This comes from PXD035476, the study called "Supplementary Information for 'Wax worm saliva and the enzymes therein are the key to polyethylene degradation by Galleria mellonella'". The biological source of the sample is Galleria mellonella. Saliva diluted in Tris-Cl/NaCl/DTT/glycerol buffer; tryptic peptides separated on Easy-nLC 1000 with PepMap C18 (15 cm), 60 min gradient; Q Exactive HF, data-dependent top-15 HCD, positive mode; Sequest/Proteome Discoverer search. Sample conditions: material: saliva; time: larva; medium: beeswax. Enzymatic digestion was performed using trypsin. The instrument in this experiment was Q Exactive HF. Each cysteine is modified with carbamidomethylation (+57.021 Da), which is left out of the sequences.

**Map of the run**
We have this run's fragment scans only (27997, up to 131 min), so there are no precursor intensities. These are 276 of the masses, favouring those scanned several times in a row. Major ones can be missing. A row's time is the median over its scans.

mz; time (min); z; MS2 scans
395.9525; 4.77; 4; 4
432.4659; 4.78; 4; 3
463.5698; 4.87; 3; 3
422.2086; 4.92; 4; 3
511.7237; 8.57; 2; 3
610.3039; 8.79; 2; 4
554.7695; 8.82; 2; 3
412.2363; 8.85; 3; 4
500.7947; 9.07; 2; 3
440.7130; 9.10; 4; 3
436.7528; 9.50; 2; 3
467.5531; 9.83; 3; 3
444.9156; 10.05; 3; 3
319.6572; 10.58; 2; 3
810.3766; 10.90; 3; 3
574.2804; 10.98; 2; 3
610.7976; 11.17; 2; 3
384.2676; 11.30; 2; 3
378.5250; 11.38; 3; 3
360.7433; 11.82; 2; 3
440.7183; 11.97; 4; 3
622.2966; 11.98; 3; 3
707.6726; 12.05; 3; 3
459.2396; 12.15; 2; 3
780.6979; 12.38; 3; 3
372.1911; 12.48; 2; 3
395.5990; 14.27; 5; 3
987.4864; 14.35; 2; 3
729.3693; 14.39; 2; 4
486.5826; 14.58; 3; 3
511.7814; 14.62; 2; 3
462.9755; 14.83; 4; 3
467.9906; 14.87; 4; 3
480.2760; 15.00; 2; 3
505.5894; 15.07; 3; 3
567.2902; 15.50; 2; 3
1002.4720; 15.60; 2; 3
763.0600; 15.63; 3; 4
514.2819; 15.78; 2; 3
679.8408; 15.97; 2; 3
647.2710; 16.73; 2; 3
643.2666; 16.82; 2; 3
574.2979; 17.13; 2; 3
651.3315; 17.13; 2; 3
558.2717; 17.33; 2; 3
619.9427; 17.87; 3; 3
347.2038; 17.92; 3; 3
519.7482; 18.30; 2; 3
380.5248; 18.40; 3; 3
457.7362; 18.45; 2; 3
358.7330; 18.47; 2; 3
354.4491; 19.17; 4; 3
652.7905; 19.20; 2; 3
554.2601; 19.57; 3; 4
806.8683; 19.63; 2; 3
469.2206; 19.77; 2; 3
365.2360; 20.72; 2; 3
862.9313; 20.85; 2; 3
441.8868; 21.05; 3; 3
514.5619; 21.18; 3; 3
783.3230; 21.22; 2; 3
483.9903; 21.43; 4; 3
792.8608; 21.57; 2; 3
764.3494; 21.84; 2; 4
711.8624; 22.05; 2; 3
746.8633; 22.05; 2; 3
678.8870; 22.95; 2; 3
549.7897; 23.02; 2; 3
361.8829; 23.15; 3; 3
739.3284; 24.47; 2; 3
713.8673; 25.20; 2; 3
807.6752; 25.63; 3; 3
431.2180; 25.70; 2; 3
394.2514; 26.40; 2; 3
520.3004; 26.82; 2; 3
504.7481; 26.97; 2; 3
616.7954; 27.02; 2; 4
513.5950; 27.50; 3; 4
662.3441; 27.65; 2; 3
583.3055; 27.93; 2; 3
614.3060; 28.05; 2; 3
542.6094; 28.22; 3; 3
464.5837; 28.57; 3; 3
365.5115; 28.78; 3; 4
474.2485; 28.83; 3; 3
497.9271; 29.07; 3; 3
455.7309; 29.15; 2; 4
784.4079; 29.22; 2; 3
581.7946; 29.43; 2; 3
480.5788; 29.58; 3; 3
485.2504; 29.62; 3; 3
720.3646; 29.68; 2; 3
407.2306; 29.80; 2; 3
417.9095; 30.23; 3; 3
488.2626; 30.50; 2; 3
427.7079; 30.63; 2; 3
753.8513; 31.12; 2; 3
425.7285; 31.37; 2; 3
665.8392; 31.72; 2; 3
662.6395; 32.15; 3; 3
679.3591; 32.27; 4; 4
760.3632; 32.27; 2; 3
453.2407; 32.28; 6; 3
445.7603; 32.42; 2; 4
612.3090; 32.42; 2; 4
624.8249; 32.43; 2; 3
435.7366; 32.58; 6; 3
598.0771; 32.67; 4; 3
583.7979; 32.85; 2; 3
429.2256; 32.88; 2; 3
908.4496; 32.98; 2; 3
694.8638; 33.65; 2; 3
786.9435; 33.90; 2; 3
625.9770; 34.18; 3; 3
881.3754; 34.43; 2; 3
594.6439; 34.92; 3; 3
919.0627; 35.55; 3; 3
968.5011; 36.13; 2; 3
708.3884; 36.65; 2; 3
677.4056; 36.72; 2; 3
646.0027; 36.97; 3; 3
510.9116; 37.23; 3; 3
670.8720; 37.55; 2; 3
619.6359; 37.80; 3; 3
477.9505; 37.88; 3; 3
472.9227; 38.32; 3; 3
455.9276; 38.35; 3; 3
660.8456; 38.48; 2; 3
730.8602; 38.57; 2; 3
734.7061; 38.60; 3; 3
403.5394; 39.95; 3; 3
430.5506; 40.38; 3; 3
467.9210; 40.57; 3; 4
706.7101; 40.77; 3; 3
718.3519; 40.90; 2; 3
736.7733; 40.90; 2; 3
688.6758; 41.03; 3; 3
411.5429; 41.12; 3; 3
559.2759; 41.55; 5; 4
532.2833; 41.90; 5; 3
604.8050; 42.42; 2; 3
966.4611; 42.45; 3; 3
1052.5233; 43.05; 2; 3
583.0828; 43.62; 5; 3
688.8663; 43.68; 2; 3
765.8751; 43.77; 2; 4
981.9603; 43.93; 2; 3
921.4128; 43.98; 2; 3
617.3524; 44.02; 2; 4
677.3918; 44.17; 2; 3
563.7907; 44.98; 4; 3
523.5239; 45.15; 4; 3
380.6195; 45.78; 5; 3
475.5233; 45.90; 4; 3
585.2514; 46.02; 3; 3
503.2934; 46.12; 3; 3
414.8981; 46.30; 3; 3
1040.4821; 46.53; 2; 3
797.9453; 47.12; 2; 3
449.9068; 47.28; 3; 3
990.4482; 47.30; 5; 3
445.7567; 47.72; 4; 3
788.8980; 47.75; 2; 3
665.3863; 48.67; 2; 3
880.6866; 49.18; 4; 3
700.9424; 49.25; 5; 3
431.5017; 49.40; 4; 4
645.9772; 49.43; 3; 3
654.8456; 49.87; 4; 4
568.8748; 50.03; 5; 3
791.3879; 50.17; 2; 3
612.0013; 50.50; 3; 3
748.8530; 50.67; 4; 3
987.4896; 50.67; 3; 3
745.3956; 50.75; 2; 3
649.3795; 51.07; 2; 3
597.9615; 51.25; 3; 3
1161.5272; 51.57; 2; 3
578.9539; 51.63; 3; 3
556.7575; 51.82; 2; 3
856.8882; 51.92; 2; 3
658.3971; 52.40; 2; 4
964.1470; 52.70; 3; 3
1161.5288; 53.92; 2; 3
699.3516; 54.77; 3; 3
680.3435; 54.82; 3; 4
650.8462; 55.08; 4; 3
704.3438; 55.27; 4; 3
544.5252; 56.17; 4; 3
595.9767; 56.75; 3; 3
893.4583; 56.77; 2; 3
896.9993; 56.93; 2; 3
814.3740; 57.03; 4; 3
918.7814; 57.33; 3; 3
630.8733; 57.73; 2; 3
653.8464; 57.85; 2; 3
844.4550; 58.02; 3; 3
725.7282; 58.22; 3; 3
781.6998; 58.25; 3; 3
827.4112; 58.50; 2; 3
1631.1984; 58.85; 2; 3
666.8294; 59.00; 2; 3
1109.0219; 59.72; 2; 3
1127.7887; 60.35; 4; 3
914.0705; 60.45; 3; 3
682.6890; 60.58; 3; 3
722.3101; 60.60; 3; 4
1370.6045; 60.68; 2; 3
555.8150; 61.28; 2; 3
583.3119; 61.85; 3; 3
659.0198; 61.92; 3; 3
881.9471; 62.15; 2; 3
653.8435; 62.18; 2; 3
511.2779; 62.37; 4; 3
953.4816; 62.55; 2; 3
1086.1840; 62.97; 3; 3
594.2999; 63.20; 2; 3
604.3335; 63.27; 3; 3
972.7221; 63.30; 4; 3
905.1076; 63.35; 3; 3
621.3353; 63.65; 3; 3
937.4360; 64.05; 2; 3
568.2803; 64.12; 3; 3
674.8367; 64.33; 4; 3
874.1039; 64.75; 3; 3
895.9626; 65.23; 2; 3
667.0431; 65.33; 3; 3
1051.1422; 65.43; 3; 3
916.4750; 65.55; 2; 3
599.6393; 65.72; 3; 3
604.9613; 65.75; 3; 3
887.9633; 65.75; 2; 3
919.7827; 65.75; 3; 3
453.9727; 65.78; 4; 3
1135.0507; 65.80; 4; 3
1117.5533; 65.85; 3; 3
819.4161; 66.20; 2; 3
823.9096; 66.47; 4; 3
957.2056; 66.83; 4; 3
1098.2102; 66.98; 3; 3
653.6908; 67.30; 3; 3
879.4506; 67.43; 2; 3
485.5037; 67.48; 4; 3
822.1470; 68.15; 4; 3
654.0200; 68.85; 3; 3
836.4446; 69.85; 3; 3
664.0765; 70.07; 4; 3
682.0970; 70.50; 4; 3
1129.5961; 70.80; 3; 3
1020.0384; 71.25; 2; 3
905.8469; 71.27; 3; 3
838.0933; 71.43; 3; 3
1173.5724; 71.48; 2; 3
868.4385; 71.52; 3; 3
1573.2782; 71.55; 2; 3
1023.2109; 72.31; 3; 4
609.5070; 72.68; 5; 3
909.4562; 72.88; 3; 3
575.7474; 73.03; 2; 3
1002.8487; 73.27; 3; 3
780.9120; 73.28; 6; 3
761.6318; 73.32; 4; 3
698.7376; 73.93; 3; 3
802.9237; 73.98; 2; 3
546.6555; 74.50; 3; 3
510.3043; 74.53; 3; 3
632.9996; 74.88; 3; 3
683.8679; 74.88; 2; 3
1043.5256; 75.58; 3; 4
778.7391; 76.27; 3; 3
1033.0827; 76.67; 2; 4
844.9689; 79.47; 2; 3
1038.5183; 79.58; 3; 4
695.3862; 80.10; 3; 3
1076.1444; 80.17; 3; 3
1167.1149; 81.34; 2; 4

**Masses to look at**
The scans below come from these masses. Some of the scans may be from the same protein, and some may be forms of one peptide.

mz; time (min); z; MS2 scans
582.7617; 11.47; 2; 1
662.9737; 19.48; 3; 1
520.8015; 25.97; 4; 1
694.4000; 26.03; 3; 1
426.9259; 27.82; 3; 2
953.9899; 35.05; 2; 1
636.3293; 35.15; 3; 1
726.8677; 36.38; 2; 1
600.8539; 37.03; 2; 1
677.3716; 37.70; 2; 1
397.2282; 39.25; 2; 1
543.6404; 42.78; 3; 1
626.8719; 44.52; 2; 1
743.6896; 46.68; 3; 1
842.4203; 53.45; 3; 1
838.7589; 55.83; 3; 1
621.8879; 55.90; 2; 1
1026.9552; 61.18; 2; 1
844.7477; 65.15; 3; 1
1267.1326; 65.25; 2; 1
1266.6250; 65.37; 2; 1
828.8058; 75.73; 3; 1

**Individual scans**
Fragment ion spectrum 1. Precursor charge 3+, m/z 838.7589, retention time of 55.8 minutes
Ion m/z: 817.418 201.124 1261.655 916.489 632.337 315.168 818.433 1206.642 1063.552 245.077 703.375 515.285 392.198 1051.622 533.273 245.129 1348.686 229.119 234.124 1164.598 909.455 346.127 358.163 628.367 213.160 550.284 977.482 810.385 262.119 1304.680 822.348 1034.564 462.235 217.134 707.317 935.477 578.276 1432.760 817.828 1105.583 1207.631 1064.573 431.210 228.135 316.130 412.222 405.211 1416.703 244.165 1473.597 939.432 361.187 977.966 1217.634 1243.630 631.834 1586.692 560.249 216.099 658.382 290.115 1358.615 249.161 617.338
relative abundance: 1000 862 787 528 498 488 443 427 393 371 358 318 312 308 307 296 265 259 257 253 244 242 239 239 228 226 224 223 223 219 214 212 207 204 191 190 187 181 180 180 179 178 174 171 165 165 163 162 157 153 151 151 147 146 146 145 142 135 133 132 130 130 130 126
ID: IVSTNIVYGSMSPTFVNAVQTER selected as M+1
P(correct): 90%
Ion assignments:
b2: 213.160
int. FVN: 361.187
y3: 405.211
int. TFVN: 462.235
b5: 515.285
y4: 533.273
b6: 628.367
y5: 632.337
y6: 703.375
y7: 817.418
y8: 916.489
b10: 1034.564
y9: 1063.552
y10: 1164.598
y11-H2O: 1243.630
y11: 1261.655
y12: 1348.686

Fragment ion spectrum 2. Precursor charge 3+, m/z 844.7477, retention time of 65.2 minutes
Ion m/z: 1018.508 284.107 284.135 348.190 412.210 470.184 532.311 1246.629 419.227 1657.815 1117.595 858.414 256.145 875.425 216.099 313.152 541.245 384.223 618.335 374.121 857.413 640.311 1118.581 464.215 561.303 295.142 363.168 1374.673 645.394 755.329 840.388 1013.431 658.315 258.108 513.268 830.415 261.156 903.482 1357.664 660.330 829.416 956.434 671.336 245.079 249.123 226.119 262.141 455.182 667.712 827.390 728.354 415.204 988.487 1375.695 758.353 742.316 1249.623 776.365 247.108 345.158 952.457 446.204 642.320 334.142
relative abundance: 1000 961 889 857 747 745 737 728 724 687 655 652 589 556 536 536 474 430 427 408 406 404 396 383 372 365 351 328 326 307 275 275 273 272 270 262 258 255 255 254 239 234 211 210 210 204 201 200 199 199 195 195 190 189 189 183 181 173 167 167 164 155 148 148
ID: NTFTPTNVPWQEVDEEILASNK
P(correct): 99%
Ion assignments:
b2: 216.099
int. DE: 245.079
int. TF: 249.123
int. QE: 258.108
y2: 261.156
int. PTN-H2O: 295.142
int. PTN: 313.152
b3-H2O: 345.158
y3: 348.190
b3: 363.168
int. DEE: 374.121
y4: 419.227
b4-H2O: 446.204
b4: 464.215
y5: 532.311
int. PWQE: 541.245
int. PWQEV: 640.311
y6: 645.394
b7-H2O: 758.353
b7: 776.365
y14++: 829.416
b8-H2O: 857.413
b8: 875.425
y8: 903.482
y9: 1018.508
y11: 1246.629
y12-NH3: 1357.664
y12: 1374.673
y14: 1657.815

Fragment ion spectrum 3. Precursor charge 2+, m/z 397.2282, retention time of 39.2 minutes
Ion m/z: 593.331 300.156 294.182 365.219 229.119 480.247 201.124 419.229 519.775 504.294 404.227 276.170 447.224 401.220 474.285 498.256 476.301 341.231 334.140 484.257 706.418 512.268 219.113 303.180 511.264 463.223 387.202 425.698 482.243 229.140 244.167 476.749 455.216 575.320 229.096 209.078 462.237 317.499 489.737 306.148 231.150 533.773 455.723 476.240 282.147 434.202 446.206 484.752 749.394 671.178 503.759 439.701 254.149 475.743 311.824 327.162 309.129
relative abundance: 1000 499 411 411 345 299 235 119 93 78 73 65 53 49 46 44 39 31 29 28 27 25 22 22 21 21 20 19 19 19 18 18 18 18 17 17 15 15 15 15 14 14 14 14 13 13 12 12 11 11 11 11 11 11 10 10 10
ID: SILDAFK
P(correct): 99%
Ion assignments:
b2: 201.124
int. AF: 219.113
int. LD: 229.119
y2-H2O: 276.170
y2: 294.182
int. LDA: 300.156
int. DAF: 334.140
y3: 365.219
int. LDAF: 447.224
y4-H2O: 462.237
y4-NH3: 463.223
y4: 480.247
y5-H2O: 575.320
y5: 593.331
y6: 706.418

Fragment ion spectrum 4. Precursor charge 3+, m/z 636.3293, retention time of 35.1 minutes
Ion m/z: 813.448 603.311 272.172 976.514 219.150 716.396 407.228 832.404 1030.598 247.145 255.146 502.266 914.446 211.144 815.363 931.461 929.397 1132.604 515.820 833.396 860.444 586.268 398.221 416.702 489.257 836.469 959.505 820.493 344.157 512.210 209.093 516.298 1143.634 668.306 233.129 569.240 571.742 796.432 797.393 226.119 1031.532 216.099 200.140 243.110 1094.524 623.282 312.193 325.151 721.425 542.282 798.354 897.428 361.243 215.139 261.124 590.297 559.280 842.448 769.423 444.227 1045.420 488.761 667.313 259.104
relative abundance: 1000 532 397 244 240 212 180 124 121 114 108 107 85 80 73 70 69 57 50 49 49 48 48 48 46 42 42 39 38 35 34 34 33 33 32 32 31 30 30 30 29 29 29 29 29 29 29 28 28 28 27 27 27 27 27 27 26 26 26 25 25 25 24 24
ID: FVAGNTGQGVYPITTEPR
P(correct): 99%
Ion assignments:
int. PI: 211.144
int. IT: 215.139
int. NT: 216.099
a2: 219.150
int. YP-CO: 233.129
int. AGN: 243.110
b2: 247.145
y2-NH3: 255.146
int. YP: 261.124
y2: 272.172
int. PIT: 312.193
int. AGNT: 344.157
y7-H2O++: 398.221
y7++: 407.228
y8++: 488.761
y4: 502.266
int. PITTE: 542.282
b6: 590.297
y5: 603.311
y6: 716.396
y7: 813.448
b9-NH3: 815.363
b9: 832.404
b10-NH3: 914.446
b10: 931.461
y8: 976.514
b11: 1094.524
y10: 1132.604

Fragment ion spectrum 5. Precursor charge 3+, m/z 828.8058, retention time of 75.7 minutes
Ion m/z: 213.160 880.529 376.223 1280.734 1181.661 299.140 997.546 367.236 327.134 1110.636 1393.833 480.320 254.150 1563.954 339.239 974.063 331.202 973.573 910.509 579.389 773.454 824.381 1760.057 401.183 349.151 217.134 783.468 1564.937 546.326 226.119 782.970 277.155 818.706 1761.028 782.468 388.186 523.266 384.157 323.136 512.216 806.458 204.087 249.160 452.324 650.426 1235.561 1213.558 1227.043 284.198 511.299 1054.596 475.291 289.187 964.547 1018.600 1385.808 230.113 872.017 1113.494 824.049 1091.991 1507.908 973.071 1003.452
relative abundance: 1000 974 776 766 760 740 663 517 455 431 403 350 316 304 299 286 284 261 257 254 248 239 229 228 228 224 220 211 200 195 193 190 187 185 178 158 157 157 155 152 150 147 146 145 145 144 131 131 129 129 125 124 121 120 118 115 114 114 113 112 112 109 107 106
ID: VLYYGQPVGLIVAISHNLAVSAAK selected as M+1
P(correct): 98%
Ion assignments:
b2: 213.160
int. QP: 226.119
int. SAA: 230.113
int. LY-CO: 249.160
int. PVG: 254.150
int. LY: 277.155
int. GLI: 284.198
y3: 289.187
int. YY-CO: 299.140
int. YY: 327.134
int. YGQ: 349.151
int. PVGL: 367.236
b3: 376.223
int. YYG: 384.157
y5: 475.291
int. PVGLI: 480.320
int. YYGQ: 512.216
y6: 546.326
int. PVGLIV: 579.389
y8: 773.454
y16++: 782.468
y16++ M+1: 782.970
y16++ M+2: 783.468
y18-NH3++: 872.017
y18++: 880.529
y9: 910.509
y20-NH3++: 964.547
y20++: 973.071
y20++ M+1: 973.573
y10: 997.546
b20++: 1054.596
y11: 1110.636
y12: 1181.661
y13: 1280.734
y14: 1393.833
y18: 1760.057

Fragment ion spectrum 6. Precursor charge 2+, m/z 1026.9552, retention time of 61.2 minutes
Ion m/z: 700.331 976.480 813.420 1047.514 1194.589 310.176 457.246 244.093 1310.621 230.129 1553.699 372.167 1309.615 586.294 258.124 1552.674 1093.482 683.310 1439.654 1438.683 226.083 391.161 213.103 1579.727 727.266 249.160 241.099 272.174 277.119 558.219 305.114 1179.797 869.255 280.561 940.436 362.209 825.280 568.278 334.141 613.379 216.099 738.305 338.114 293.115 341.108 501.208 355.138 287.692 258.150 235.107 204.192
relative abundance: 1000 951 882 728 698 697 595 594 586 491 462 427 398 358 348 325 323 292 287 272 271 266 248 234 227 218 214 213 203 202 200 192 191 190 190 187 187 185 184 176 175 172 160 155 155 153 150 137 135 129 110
ID: WANENEDFAYLNEFYK
P(correct): 99%
Ion assignments:
int. NE-CO: 216.099
int. NE-H2O: 226.083
a2: 230.129
int. AY: 235.107
int. NE: 244.093
b2: 258.124
int. EF: 277.119
y2: 310.176
int. DFA: 334.141
b3-NH3: 355.138
b3: 372.167
int. NEF: 391.161
y3: 457.246
b4: 501.208
y4-H2O: 568.278
y4: 586.294
y5-NH3: 683.310
y5: 700.331
b6-NH3: 727.266
y6: 813.420
y7: 976.480
y8: 1047.514
y9: 1194.589
y10: 1309.615
y10 M+1: 1310.621

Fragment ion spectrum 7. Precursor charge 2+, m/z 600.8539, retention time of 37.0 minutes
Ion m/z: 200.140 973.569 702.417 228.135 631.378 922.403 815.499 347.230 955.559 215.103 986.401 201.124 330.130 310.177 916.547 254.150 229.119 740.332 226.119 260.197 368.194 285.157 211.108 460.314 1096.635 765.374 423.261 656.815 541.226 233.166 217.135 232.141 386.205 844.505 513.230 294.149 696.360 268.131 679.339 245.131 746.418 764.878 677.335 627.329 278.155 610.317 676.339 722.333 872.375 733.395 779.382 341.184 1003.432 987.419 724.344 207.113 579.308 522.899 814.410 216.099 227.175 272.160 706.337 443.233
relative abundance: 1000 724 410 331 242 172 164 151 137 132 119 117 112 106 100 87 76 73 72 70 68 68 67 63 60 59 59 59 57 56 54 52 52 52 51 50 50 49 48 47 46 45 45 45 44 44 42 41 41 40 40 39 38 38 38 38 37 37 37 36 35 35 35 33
ID: NIGTIAGNLSLK
P(correct): 99%
Ion assignments:
a2: 200.140
int. LS: 201.124
b2-NH3: 211.108
b2: 228.135
int. IGT-H2O: 254.150
y2: 260.197
b3-NH3: 268.131
int. IGT: 272.160
b3: 285.157
y3: 347.230
b4-H2O: 368.194
b4: 386.205
y4: 460.314
b7-NH3: 610.317
y6: 631.378
y7: 702.417
y8: 815.499
y9: 916.547
y10-H2O: 955.559
y10: 973.569

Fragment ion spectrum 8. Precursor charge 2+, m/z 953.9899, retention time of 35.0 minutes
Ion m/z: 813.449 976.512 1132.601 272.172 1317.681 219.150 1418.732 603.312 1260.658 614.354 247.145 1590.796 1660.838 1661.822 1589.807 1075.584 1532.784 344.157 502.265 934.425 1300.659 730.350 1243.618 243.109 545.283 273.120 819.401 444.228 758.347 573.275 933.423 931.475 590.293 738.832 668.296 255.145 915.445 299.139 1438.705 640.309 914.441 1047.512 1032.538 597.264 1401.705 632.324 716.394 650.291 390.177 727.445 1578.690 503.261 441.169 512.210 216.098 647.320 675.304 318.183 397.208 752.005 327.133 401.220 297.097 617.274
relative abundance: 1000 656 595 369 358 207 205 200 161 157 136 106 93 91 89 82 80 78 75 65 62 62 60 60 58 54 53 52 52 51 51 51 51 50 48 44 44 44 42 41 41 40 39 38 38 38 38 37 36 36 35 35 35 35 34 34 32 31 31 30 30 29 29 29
The same neutral mass as scan 4, at another charge and at about the same time. Shared peaks include that scan's b10, y2, y4, y5, y6, y7, y8 and y10.
ID: FVAGNTGQGVYPITTEPR
P(correct): 99%
Ion assignments:
int. NT: 216.098
a2: 219.150
int. AGN: 243.109
b2: 247.145
y2-NH3: 255.145
y2: 272.172
int. GNT: 273.120
b3: 318.183
int. AGNT: 344.157
y3: 401.220
y4: 502.265
b6-NH3: 573.275
b6: 590.293
y5: 603.312
b7: 647.320
y6: 716.394
b8-NH3: 758.347
y7: 813.449
b10-NH3: 914.441
b10-NH3 M+1: 915.445
b10: 931.475
y8: 976.512
y9: 1075.584
y10: 1132.601
y11: 1260.658
y12-NH3: 1300.659
y12: 1317.681
y13-NH3: 1401.705
y13: 1418.732
y14: 1532.784
y15: 1589.807
y16: 1660.838

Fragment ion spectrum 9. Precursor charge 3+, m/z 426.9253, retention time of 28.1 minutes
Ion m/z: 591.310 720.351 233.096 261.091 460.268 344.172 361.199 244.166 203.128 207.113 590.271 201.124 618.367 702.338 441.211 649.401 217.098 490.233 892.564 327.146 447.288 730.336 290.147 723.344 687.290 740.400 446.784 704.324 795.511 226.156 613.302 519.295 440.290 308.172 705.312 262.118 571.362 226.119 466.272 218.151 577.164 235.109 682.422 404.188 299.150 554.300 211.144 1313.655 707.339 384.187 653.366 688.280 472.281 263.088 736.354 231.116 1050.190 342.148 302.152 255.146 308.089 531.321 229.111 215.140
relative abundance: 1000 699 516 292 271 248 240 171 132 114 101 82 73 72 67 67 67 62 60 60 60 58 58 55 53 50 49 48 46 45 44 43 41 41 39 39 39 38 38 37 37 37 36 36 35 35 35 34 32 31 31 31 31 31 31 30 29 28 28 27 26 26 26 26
ID: SIWPLNKPVPK
P(correct): 90%
Ion assignments:
b2: 201.124
y2-H2O: 226.156
y2: 244.166
y4: 440.290
y8++: 446.784
y6: 682.422
y7: 795.511
y8: 892.564

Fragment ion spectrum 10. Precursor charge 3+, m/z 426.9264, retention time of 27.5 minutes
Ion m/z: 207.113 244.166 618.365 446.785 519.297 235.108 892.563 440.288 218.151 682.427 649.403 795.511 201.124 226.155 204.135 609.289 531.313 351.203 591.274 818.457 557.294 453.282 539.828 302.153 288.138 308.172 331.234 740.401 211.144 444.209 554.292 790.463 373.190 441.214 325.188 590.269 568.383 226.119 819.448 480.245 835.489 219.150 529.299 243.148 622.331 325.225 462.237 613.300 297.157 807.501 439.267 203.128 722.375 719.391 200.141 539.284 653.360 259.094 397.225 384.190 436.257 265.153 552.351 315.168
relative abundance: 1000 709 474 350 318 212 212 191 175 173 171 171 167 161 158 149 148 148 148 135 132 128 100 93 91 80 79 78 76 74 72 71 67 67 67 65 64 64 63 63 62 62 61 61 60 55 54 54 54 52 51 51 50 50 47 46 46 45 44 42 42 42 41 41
The same precursor as scan 9. Recurring here: that scan's b2, y2, y4, y6, y7, y8 and y8++.
ID: SIWPLNKPVPK
P(correct): 99%
Ion assignments:
b2: 201.124
y2-H2O: 226.155
y2: 244.166
int. PLN: 325.188
y3-H2O: 325.225
int. IWP: 397.225
int. NKPV: 439.267
y4: 440.288
y8++: 446.785
int. PLNK: 453.282
y9-NH3++: 531.313
y9++: 539.828
y5: 568.383
int. PLNKPV: 649.403
y6: 682.427
y7: 795.511
y8: 892.563

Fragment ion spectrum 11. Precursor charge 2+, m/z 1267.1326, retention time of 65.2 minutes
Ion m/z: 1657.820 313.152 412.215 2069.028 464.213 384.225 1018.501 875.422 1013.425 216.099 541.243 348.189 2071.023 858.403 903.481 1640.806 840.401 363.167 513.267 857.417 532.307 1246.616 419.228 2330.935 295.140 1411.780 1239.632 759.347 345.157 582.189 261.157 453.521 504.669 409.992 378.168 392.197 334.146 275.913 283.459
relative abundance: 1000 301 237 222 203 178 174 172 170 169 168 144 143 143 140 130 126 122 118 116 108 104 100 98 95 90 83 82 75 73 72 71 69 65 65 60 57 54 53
ID: NTFTPTNVPWQEVDEEILASNK selected as M+1
P(correct): 90%
Ion assignments:
b2: 216.099
y2: 261.157
int. PTN-H2O: 295.140
int. PTN: 313.152
b3-H2O: 345.157
y3: 348.189
b3: 363.167
y4: 419.228
b4: 464.213
y5: 532.307
int. PWQE: 541.243
b8-H2O: 857.417
b8-NH3: 858.403
b8: 875.422
y8: 903.481
y9: 1018.501
y11: 1246.616
y14-NH3: 1640.806
y14: 1657.820
y18: 2069.028

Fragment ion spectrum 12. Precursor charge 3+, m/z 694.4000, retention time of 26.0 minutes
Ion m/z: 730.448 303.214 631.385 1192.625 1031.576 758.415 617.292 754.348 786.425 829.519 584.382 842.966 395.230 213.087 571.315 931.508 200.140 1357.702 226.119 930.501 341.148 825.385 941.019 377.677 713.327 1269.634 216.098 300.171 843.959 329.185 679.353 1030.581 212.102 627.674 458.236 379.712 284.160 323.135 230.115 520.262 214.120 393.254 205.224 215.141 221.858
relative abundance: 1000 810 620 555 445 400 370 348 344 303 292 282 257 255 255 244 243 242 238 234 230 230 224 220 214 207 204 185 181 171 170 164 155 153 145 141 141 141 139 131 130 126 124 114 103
ID: AKPVLTIQDALTAPDKDKR selected as M+1
P(correct): 90%
Ion assignments:
b2: 200.140
y2: 303.214
y6++: 379.712
y12++: 679.353
y6: 758.415
y14++: 786.425
y15++: 842.966
y8: 930.501
y8 M+1: 931.508
y17++: 941.019
y12: 1357.702

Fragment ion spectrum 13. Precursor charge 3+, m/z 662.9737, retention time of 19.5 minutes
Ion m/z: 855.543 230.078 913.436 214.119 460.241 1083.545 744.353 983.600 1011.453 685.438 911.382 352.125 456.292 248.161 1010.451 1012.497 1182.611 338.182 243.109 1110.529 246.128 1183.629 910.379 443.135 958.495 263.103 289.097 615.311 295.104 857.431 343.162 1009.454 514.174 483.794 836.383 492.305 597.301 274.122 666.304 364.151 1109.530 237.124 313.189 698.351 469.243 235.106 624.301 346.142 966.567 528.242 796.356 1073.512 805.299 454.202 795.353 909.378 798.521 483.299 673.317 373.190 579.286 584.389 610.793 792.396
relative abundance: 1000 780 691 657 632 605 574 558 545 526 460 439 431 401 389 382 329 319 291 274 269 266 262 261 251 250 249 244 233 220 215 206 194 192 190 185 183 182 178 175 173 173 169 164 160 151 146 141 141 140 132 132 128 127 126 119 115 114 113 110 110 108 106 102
ID: EGGCGACIVAVSQTHPDTK
P(correct): 99%
Ion assignments:
y2: 248.161
int. CGA: 289.097
int. CIV: 373.190
b5-H2O: 443.135
int. SQTH: 454.202
y4: 460.241
b6-H2O: 514.174
y5-H2O: 579.286
y5: 597.301
y6: 698.351
y15++: 792.396
b8: 805.299
y8: 913.436
y9: 1012.497
y10: 1083.545
y11: 1182.611

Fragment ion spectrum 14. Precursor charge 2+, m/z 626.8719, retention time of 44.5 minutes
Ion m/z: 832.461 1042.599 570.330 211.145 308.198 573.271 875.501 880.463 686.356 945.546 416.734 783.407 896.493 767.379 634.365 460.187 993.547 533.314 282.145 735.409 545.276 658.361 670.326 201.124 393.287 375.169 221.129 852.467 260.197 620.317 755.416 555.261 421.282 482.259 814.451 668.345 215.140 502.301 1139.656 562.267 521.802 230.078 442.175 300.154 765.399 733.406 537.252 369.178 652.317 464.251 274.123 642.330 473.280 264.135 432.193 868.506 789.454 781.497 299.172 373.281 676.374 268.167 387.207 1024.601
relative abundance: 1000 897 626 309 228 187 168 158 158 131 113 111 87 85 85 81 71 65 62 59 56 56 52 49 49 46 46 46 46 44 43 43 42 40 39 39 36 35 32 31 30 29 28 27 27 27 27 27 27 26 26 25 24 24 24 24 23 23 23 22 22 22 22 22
ID: LPPLPTTCLIK
P(correct): 99%
Ion assignments:
b2: 211.145
y2: 260.197
int. CL: 274.123
int. PTT-H2O: 282.145
int. PTT: 300.154
b3: 308.198
y3: 373.281
int. TCL: 375.169
int. CLI: 387.207
a4: 393.287
y7++: 416.734
b4: 421.282
int. PTTC: 460.187
y8++: 473.280
y9++: 521.802
y4: 533.314
y10++: 570.330
int. PTTCL: 573.271
y5: 634.365
int. PLPTTC: 670.326
int. PTTCLI: 686.356
y6: 735.409
y7-H2O: 814.451
y7: 832.461
a8: 852.467
b8: 880.463
y8: 945.546
b9: 993.547
y9: 1042.599
y10: 1139.656

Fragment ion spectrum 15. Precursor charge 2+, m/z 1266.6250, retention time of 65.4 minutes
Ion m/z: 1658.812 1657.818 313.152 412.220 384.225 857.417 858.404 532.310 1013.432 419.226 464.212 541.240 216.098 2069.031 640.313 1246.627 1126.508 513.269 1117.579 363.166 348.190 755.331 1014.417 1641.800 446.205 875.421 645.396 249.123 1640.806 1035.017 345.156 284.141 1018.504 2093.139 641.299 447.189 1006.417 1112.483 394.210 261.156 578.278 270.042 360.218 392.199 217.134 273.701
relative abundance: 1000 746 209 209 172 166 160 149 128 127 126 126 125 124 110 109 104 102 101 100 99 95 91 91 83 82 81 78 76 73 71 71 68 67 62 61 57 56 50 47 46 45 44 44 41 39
Same neutral mass as scan 2, in a different charge state and at about the same time. Shared peaks include scan 2's y2, y3, y4, y5, y6, y9, y11 and y14.
ID: NTFTPTNVPWQEVDEEILASNK
P(correct): 99%
Ion assignments:
b2: 216.098
int. TF: 249.123
y2: 261.156
int. PW: 284.141
int. PTN: 313.152
b3-H2O: 345.156
y3: 348.190
b3: 363.166
int. PTNV: 412.220
y4: 419.226
b4-H2O: 446.205
b4-NH3: 447.189
b4: 464.212
y5: 532.310
int. PWQE: 541.240
int. PWQEV: 640.313
y6: 645.396
b8-H2O: 857.417
b8-NH3: 858.404
b8: 875.421
y9: 1018.504
y18++: 1035.017
y10: 1117.579
y11: 1246.627
y14-NH3: 1640.806
y14-NH3 M+1: 1641.800
y14: 1657.818
y14 M+1: 1658.812
y18: 2069.031

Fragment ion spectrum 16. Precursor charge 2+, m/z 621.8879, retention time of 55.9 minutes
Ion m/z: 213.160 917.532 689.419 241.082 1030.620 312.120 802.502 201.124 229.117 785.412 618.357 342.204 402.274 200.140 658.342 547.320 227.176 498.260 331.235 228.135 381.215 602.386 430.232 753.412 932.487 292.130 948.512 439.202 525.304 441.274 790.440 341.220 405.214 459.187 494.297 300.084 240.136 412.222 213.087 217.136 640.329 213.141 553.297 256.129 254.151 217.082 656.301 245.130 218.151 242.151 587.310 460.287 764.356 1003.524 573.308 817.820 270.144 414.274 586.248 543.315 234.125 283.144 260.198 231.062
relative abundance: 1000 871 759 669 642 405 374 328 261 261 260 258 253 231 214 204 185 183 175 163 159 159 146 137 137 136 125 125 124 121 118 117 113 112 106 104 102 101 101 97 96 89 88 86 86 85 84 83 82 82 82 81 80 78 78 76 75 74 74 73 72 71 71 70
ID: VLIDISSIAAIK
P(correct): 99%
Ion assignments:
b2: 213.160
y2: 260.198
y3: 331.235
int. LID: 342.204
y4: 402.274
b4: 441.274
y6: 602.386
y7: 689.419
y8: 802.502
y9: 917.532
y10: 1030.620

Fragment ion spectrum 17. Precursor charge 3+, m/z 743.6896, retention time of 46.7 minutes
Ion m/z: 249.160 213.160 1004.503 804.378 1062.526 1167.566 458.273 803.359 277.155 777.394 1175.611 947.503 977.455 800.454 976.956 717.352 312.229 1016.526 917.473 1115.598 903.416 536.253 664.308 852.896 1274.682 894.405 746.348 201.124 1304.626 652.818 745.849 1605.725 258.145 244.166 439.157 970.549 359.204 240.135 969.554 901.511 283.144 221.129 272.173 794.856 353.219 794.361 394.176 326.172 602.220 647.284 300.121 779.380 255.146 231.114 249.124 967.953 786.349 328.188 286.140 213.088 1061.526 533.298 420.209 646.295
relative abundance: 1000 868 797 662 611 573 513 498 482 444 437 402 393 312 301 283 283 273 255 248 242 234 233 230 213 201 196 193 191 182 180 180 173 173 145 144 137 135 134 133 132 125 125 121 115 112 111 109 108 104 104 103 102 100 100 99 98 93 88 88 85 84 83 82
ID: IYFTVN[Deamidated]GEHYSLSGSDVSPR
P(correct): 98%
Ion assignments:
int. TV: 201.124
y4-NH3++: 221.129
int. FT-H2O: 231.114
int. LSG-H2O: 240.135
int. FT: 249.124
a2: 249.160
y2-NH3: 255.146
int. LSG: 258.145
y2: 272.173
b2: 277.155
y3: 359.204
int. N[Deamidated]GEH: 439.157
y4: 458.273
y12++: 652.818
y7: 717.352
y14++: 745.849
y14++ M+1: 746.348
y15-H2O++: 794.361
y15-NH3++: 794.856
y15++: 803.359
y8: 804.378
y16++: 852.896
y17++: 903.416
y9: 917.473
y18-H2O++: 967.953
y18++: 976.956
y18++ M+1: 977.455
y10: 1004.503
y11: 1167.566
y12: 1304.626
y15: 1605.725

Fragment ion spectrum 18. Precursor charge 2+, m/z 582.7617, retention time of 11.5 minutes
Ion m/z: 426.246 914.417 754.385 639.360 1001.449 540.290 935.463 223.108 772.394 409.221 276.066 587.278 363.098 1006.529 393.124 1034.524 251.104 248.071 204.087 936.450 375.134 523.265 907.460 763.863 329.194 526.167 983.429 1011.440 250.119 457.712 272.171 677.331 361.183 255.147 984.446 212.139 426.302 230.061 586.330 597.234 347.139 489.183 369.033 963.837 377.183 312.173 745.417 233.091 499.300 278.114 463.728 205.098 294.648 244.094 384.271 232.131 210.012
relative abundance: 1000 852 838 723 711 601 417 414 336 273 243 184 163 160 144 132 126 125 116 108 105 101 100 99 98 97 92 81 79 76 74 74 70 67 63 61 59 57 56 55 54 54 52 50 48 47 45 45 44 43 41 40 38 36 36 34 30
ID: YSCDVNPGPR
P(correct): 99%
Ion assignments:
a2: 223.108
int. SC-H2O: 230.061
b2-H2O: 233.091
int. SC: 248.071
b2: 251.104
y2-NH3: 255.147
y2: 272.171
int. CD: 276.066
y3: 329.194
int. SCD: 363.098
int. CDV: 375.134
b3-H2O: 393.124
y4-NH3: 409.221
y4: 426.246
y8++: 457.712
y5-NH3: 523.265
b4: 526.167
y5: 540.290
y6: 639.360
y7: 754.385
y8: 914.417
y9: 1001.449

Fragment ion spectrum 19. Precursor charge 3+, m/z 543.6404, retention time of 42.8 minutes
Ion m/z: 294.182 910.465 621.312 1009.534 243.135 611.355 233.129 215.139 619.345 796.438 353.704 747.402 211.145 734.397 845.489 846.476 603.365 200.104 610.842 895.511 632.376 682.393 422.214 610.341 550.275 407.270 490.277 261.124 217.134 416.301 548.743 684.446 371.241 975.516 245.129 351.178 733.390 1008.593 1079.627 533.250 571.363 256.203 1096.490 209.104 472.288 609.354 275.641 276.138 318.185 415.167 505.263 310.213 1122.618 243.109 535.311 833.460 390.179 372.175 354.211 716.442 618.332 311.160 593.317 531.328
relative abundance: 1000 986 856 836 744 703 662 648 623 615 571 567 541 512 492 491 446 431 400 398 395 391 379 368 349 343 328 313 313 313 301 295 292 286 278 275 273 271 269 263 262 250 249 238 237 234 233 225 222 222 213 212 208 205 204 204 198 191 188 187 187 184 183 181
ID: AQNVHAIVNAGFLFK
P(correct): 90%
Ion assignments:
b2: 200.104
int. NAG: 243.109
b5++: 275.641
y2: 294.182
b6++: 311.160
int. GFL: 318.185
int. NVH: 351.178
int. NAGF: 390.179
y3: 407.270
int. NVHA: 422.214
b5-NH3: 533.250
b5: 550.275
a6: 593.317
y5: 611.355
b6: 621.312
y6: 682.393
b14-NH3++: 733.390
b7: 734.397
y7: 796.438
b8: 833.460
y8: 895.511
y9: 1008.593
y10: 1079.627

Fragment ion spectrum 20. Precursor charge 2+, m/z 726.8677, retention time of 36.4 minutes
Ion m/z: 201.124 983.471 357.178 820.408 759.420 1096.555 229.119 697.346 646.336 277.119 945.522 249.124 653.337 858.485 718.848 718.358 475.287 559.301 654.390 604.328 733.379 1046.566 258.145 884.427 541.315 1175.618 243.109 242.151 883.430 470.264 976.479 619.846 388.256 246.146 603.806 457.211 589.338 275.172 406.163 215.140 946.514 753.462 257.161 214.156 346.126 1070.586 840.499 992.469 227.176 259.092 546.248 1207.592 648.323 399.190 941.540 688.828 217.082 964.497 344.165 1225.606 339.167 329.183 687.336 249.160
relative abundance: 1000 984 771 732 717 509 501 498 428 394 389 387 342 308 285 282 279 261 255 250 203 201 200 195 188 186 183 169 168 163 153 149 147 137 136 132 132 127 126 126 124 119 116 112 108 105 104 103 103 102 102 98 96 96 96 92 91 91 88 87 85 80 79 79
ID: DLQLYSEESLQK
P(correct): 99%
Ion assignments:
a2: 201.124
int. LQ-CO: 214.156
int. SE: 217.082
b2: 229.119
int. LQ: 242.151
y2-H2O: 257.161
y2-NH3: 258.145
int. EE: 259.092
y2: 275.172
a3: 329.183
b3-H2O: 339.167
int. SEE: 346.126
b3: 357.178
y3: 388.256
b4: 470.264
y4: 475.287
y10-H2O++: 603.806
y5: 604.328
prec-NH3++: 718.358
y6: 733.379
y7: 820.408
y8: 983.471
y9: 1096.555
y10-NH3: 1207.592

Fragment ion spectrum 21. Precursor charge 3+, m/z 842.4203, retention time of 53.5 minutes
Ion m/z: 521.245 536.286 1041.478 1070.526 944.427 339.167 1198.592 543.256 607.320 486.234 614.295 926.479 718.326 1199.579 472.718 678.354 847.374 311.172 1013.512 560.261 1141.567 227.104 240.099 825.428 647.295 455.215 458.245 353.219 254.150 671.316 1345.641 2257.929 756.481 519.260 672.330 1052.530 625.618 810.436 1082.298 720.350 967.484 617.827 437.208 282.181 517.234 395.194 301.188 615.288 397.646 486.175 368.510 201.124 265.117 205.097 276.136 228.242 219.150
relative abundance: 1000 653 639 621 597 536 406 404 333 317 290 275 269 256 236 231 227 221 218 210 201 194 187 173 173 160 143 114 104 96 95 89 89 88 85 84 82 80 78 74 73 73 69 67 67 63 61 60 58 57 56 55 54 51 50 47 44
ID: ALSVLNTELSPELDPPEASPQCR selected as M+2
P(correct): 90%
Ion assignments:
b3-H2O: 254.150
b4-H2O: 353.219
int. PPEA: 395.194
int. PELD: 455.215
y8++: 472.718
y9++: 521.245
y4: 560.261
y5: 647.295
y6: 718.326
b8-H2O: 810.436
y7: 847.374
y8: 944.427
y9: 1041.478

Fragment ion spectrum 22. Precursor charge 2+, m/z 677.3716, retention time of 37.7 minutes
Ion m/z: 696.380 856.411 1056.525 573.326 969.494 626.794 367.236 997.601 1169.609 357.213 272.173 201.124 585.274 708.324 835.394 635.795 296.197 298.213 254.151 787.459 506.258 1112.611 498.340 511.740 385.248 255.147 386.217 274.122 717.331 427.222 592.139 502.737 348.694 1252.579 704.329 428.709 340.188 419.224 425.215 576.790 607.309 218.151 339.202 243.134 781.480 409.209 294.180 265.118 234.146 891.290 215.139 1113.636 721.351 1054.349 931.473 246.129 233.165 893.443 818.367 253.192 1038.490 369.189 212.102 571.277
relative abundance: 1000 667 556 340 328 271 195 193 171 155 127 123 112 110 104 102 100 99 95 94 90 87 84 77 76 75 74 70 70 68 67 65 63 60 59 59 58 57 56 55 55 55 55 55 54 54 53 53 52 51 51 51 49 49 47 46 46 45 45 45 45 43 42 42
ID: ALLSLCPNVNPR
P(correct): 99%
Ion assignments:
int. LS: 201.124
int. PN: 212.102
int. LC-CO: 246.129
y2-NH3: 255.147
y2: 272.173
int. LC: 274.122
b3: 298.213
y6++: 348.694
b4-H2O: 367.236
y3-NH3: 369.189
b4: 385.248
y3: 386.217
int. PNVN: 425.215
y7++: 428.709
y10-NH3++: 576.790
y6: 696.380
y7: 856.411
y8: 969.494
y9: 1056.525
y10: 1169.609
Looks chimeric with: FTHLQHEEFTYVIEVNNTSGQSK (4+), giving y2 234.146, y4 419.224, y5 506.258, y6 607.309, y7 721.351, y8 835.394

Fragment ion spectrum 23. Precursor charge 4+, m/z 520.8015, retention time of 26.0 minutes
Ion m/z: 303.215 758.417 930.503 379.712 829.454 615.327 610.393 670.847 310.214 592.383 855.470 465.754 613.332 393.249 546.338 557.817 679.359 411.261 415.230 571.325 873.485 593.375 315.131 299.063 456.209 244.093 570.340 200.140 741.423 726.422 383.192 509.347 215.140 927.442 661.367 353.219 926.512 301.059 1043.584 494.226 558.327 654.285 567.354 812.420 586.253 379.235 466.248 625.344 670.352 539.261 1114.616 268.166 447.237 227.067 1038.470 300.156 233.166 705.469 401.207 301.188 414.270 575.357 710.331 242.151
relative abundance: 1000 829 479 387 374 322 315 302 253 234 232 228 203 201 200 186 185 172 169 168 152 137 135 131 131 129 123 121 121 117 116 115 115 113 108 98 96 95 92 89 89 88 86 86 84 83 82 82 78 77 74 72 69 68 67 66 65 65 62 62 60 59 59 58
ID: AKPVLTIQDALTAPDKDKR
P(correct): 99%
Ion assignments:
b2: 200.140
int. LT: 215.140
int. IQ: 242.151
int. QD: 244.093
int. DAL: 300.156
y2: 303.215
int. PVL: 310.214
int. QDA: 315.131
b4-NH3: 379.235
y6++: 379.712
int. DALT: 401.207
int. PVLT: 411.261
y7++: 415.230
int. PDKD: 456.209
y8++: 465.754
b5: 509.347
y4: 546.338
y10++: 557.817
b6-H2O: 592.383
b6: 610.393
y11++: 615.327
y5: 661.367
y12-H2O++: 670.352
y12-NH3++: 670.847
y12++: 679.359
b7-H2O: 705.469
y6: 758.417
y7: 829.454
y8: 930.503
y9: 1043.584
y10: 1114.616
Looks chimeric with: LANGLGEIPR (2+), giving y5 571.325, y7 741.423, y8 855.470, y9 926.512

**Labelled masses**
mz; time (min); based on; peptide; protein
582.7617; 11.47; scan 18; YSCDVNPGPR; Aldehyde oxidase 3 (A0A7S9CF82)
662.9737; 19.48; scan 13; EGGCGACIVAVSQTHPDTK; Aldehyde oxidase 3 (A0A7S9CF82)
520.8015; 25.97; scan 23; AKPVLTIQDALTAPDKDKR; Aldehyde oxidase 3 (A0A7S9CF82)
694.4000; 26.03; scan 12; AKPVLTIQDALTAPDKDKR selected as M+1; Aldehyde oxidase 3 (A0A7S9CF82)
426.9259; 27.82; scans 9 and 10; SIWPLNKPVPK; Aldehyde oxidase 3 (A0A7S9CF82)
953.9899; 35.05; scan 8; FVAGNTGQGVYPITTEPR; Aldehyde oxidase 3 (A0A7S9CF82)
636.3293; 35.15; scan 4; FVAGNTGQGVYPITTEPR; Aldehyde oxidase 3 (A0A7S9CF82)
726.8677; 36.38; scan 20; DLQLYSEESLQK; Aldehyde oxidase 3 (A0A7S9CF82)
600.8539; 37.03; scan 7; NIGTIAGNLSLK; Aldehyde oxidase 3 (A0A7S9CF82)
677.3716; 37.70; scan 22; ALLSLCPNVNPR; Aldehyde oxidase 3 (A0A7S9CF82)
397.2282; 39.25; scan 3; SILDAFK; Aldehyde oxidase 3 (A0A7S9CF82)
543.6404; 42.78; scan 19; AQNVHAIVNAGFLFK; Aldehyde oxidase 3 (A0A7S9CF82)
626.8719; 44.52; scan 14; LPPLPTTCLIK; Aldehyde oxidase 3 (A0A7S9CF82)
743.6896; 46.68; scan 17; IYFTVN[Deamidated]GEHYSLSGSDVSPR; Aldehyde oxidase 3 (A0A7S9CF82)
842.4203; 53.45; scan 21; ALSVLNTELSPELDPPEASPQCR selected as M+2; Aldehyde oxidase 3 (A0A7S9CF82)
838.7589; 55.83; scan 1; IVSTNIVYGSMSPTFVNAVQTER selected as M+1; Aldehyde oxidase 3 (A0A7S9CF82)
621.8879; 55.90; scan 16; VLIDISSIAAIK; Aldehyde oxidase 3 (A0A7S9CF82)
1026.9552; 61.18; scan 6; WANENEDFAYLNEFYK; Aldehyde oxidase 3 (A0A7S9CF82)
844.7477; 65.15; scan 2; NTFTPTNVPWQEVDEEILASNK; Aldehyde oxidase 3 (A0A7S9CF82)
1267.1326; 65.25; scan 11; NTFTPTNVPWQEVDEEILASNK selected as M+1; Aldehyde oxidase 3 (A0A7S9CF82)
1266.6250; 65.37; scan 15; NTFTPTNVPWQEVDEEILASNK; Aldehyde oxidase 3 (A0A7S9CF82)
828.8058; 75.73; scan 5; VLYYGQPVGLIVAISHNLAVSAAK selected as M+1; Aldehyde oxidase 3 (A0A7S9CF82)

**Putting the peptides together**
- Scans 1, 2, 3, 4, 5, 6, 7, 8, 9, 10, 11, 12, 13, 14, 15, 16, 17, 18, 19, 20, 21, 22 and 23: 18 peptides of Aldehyde oxidase 3 (A0A7S9CF82). These scans cover residues 4-23, 45-63, 156-162, 245-274, 300-315, 327-338, 391-401, 409-423, 430-452, 456-490, 501-512, 536-546, 559-568, 611-656 and 667-685 of its 1265 residues.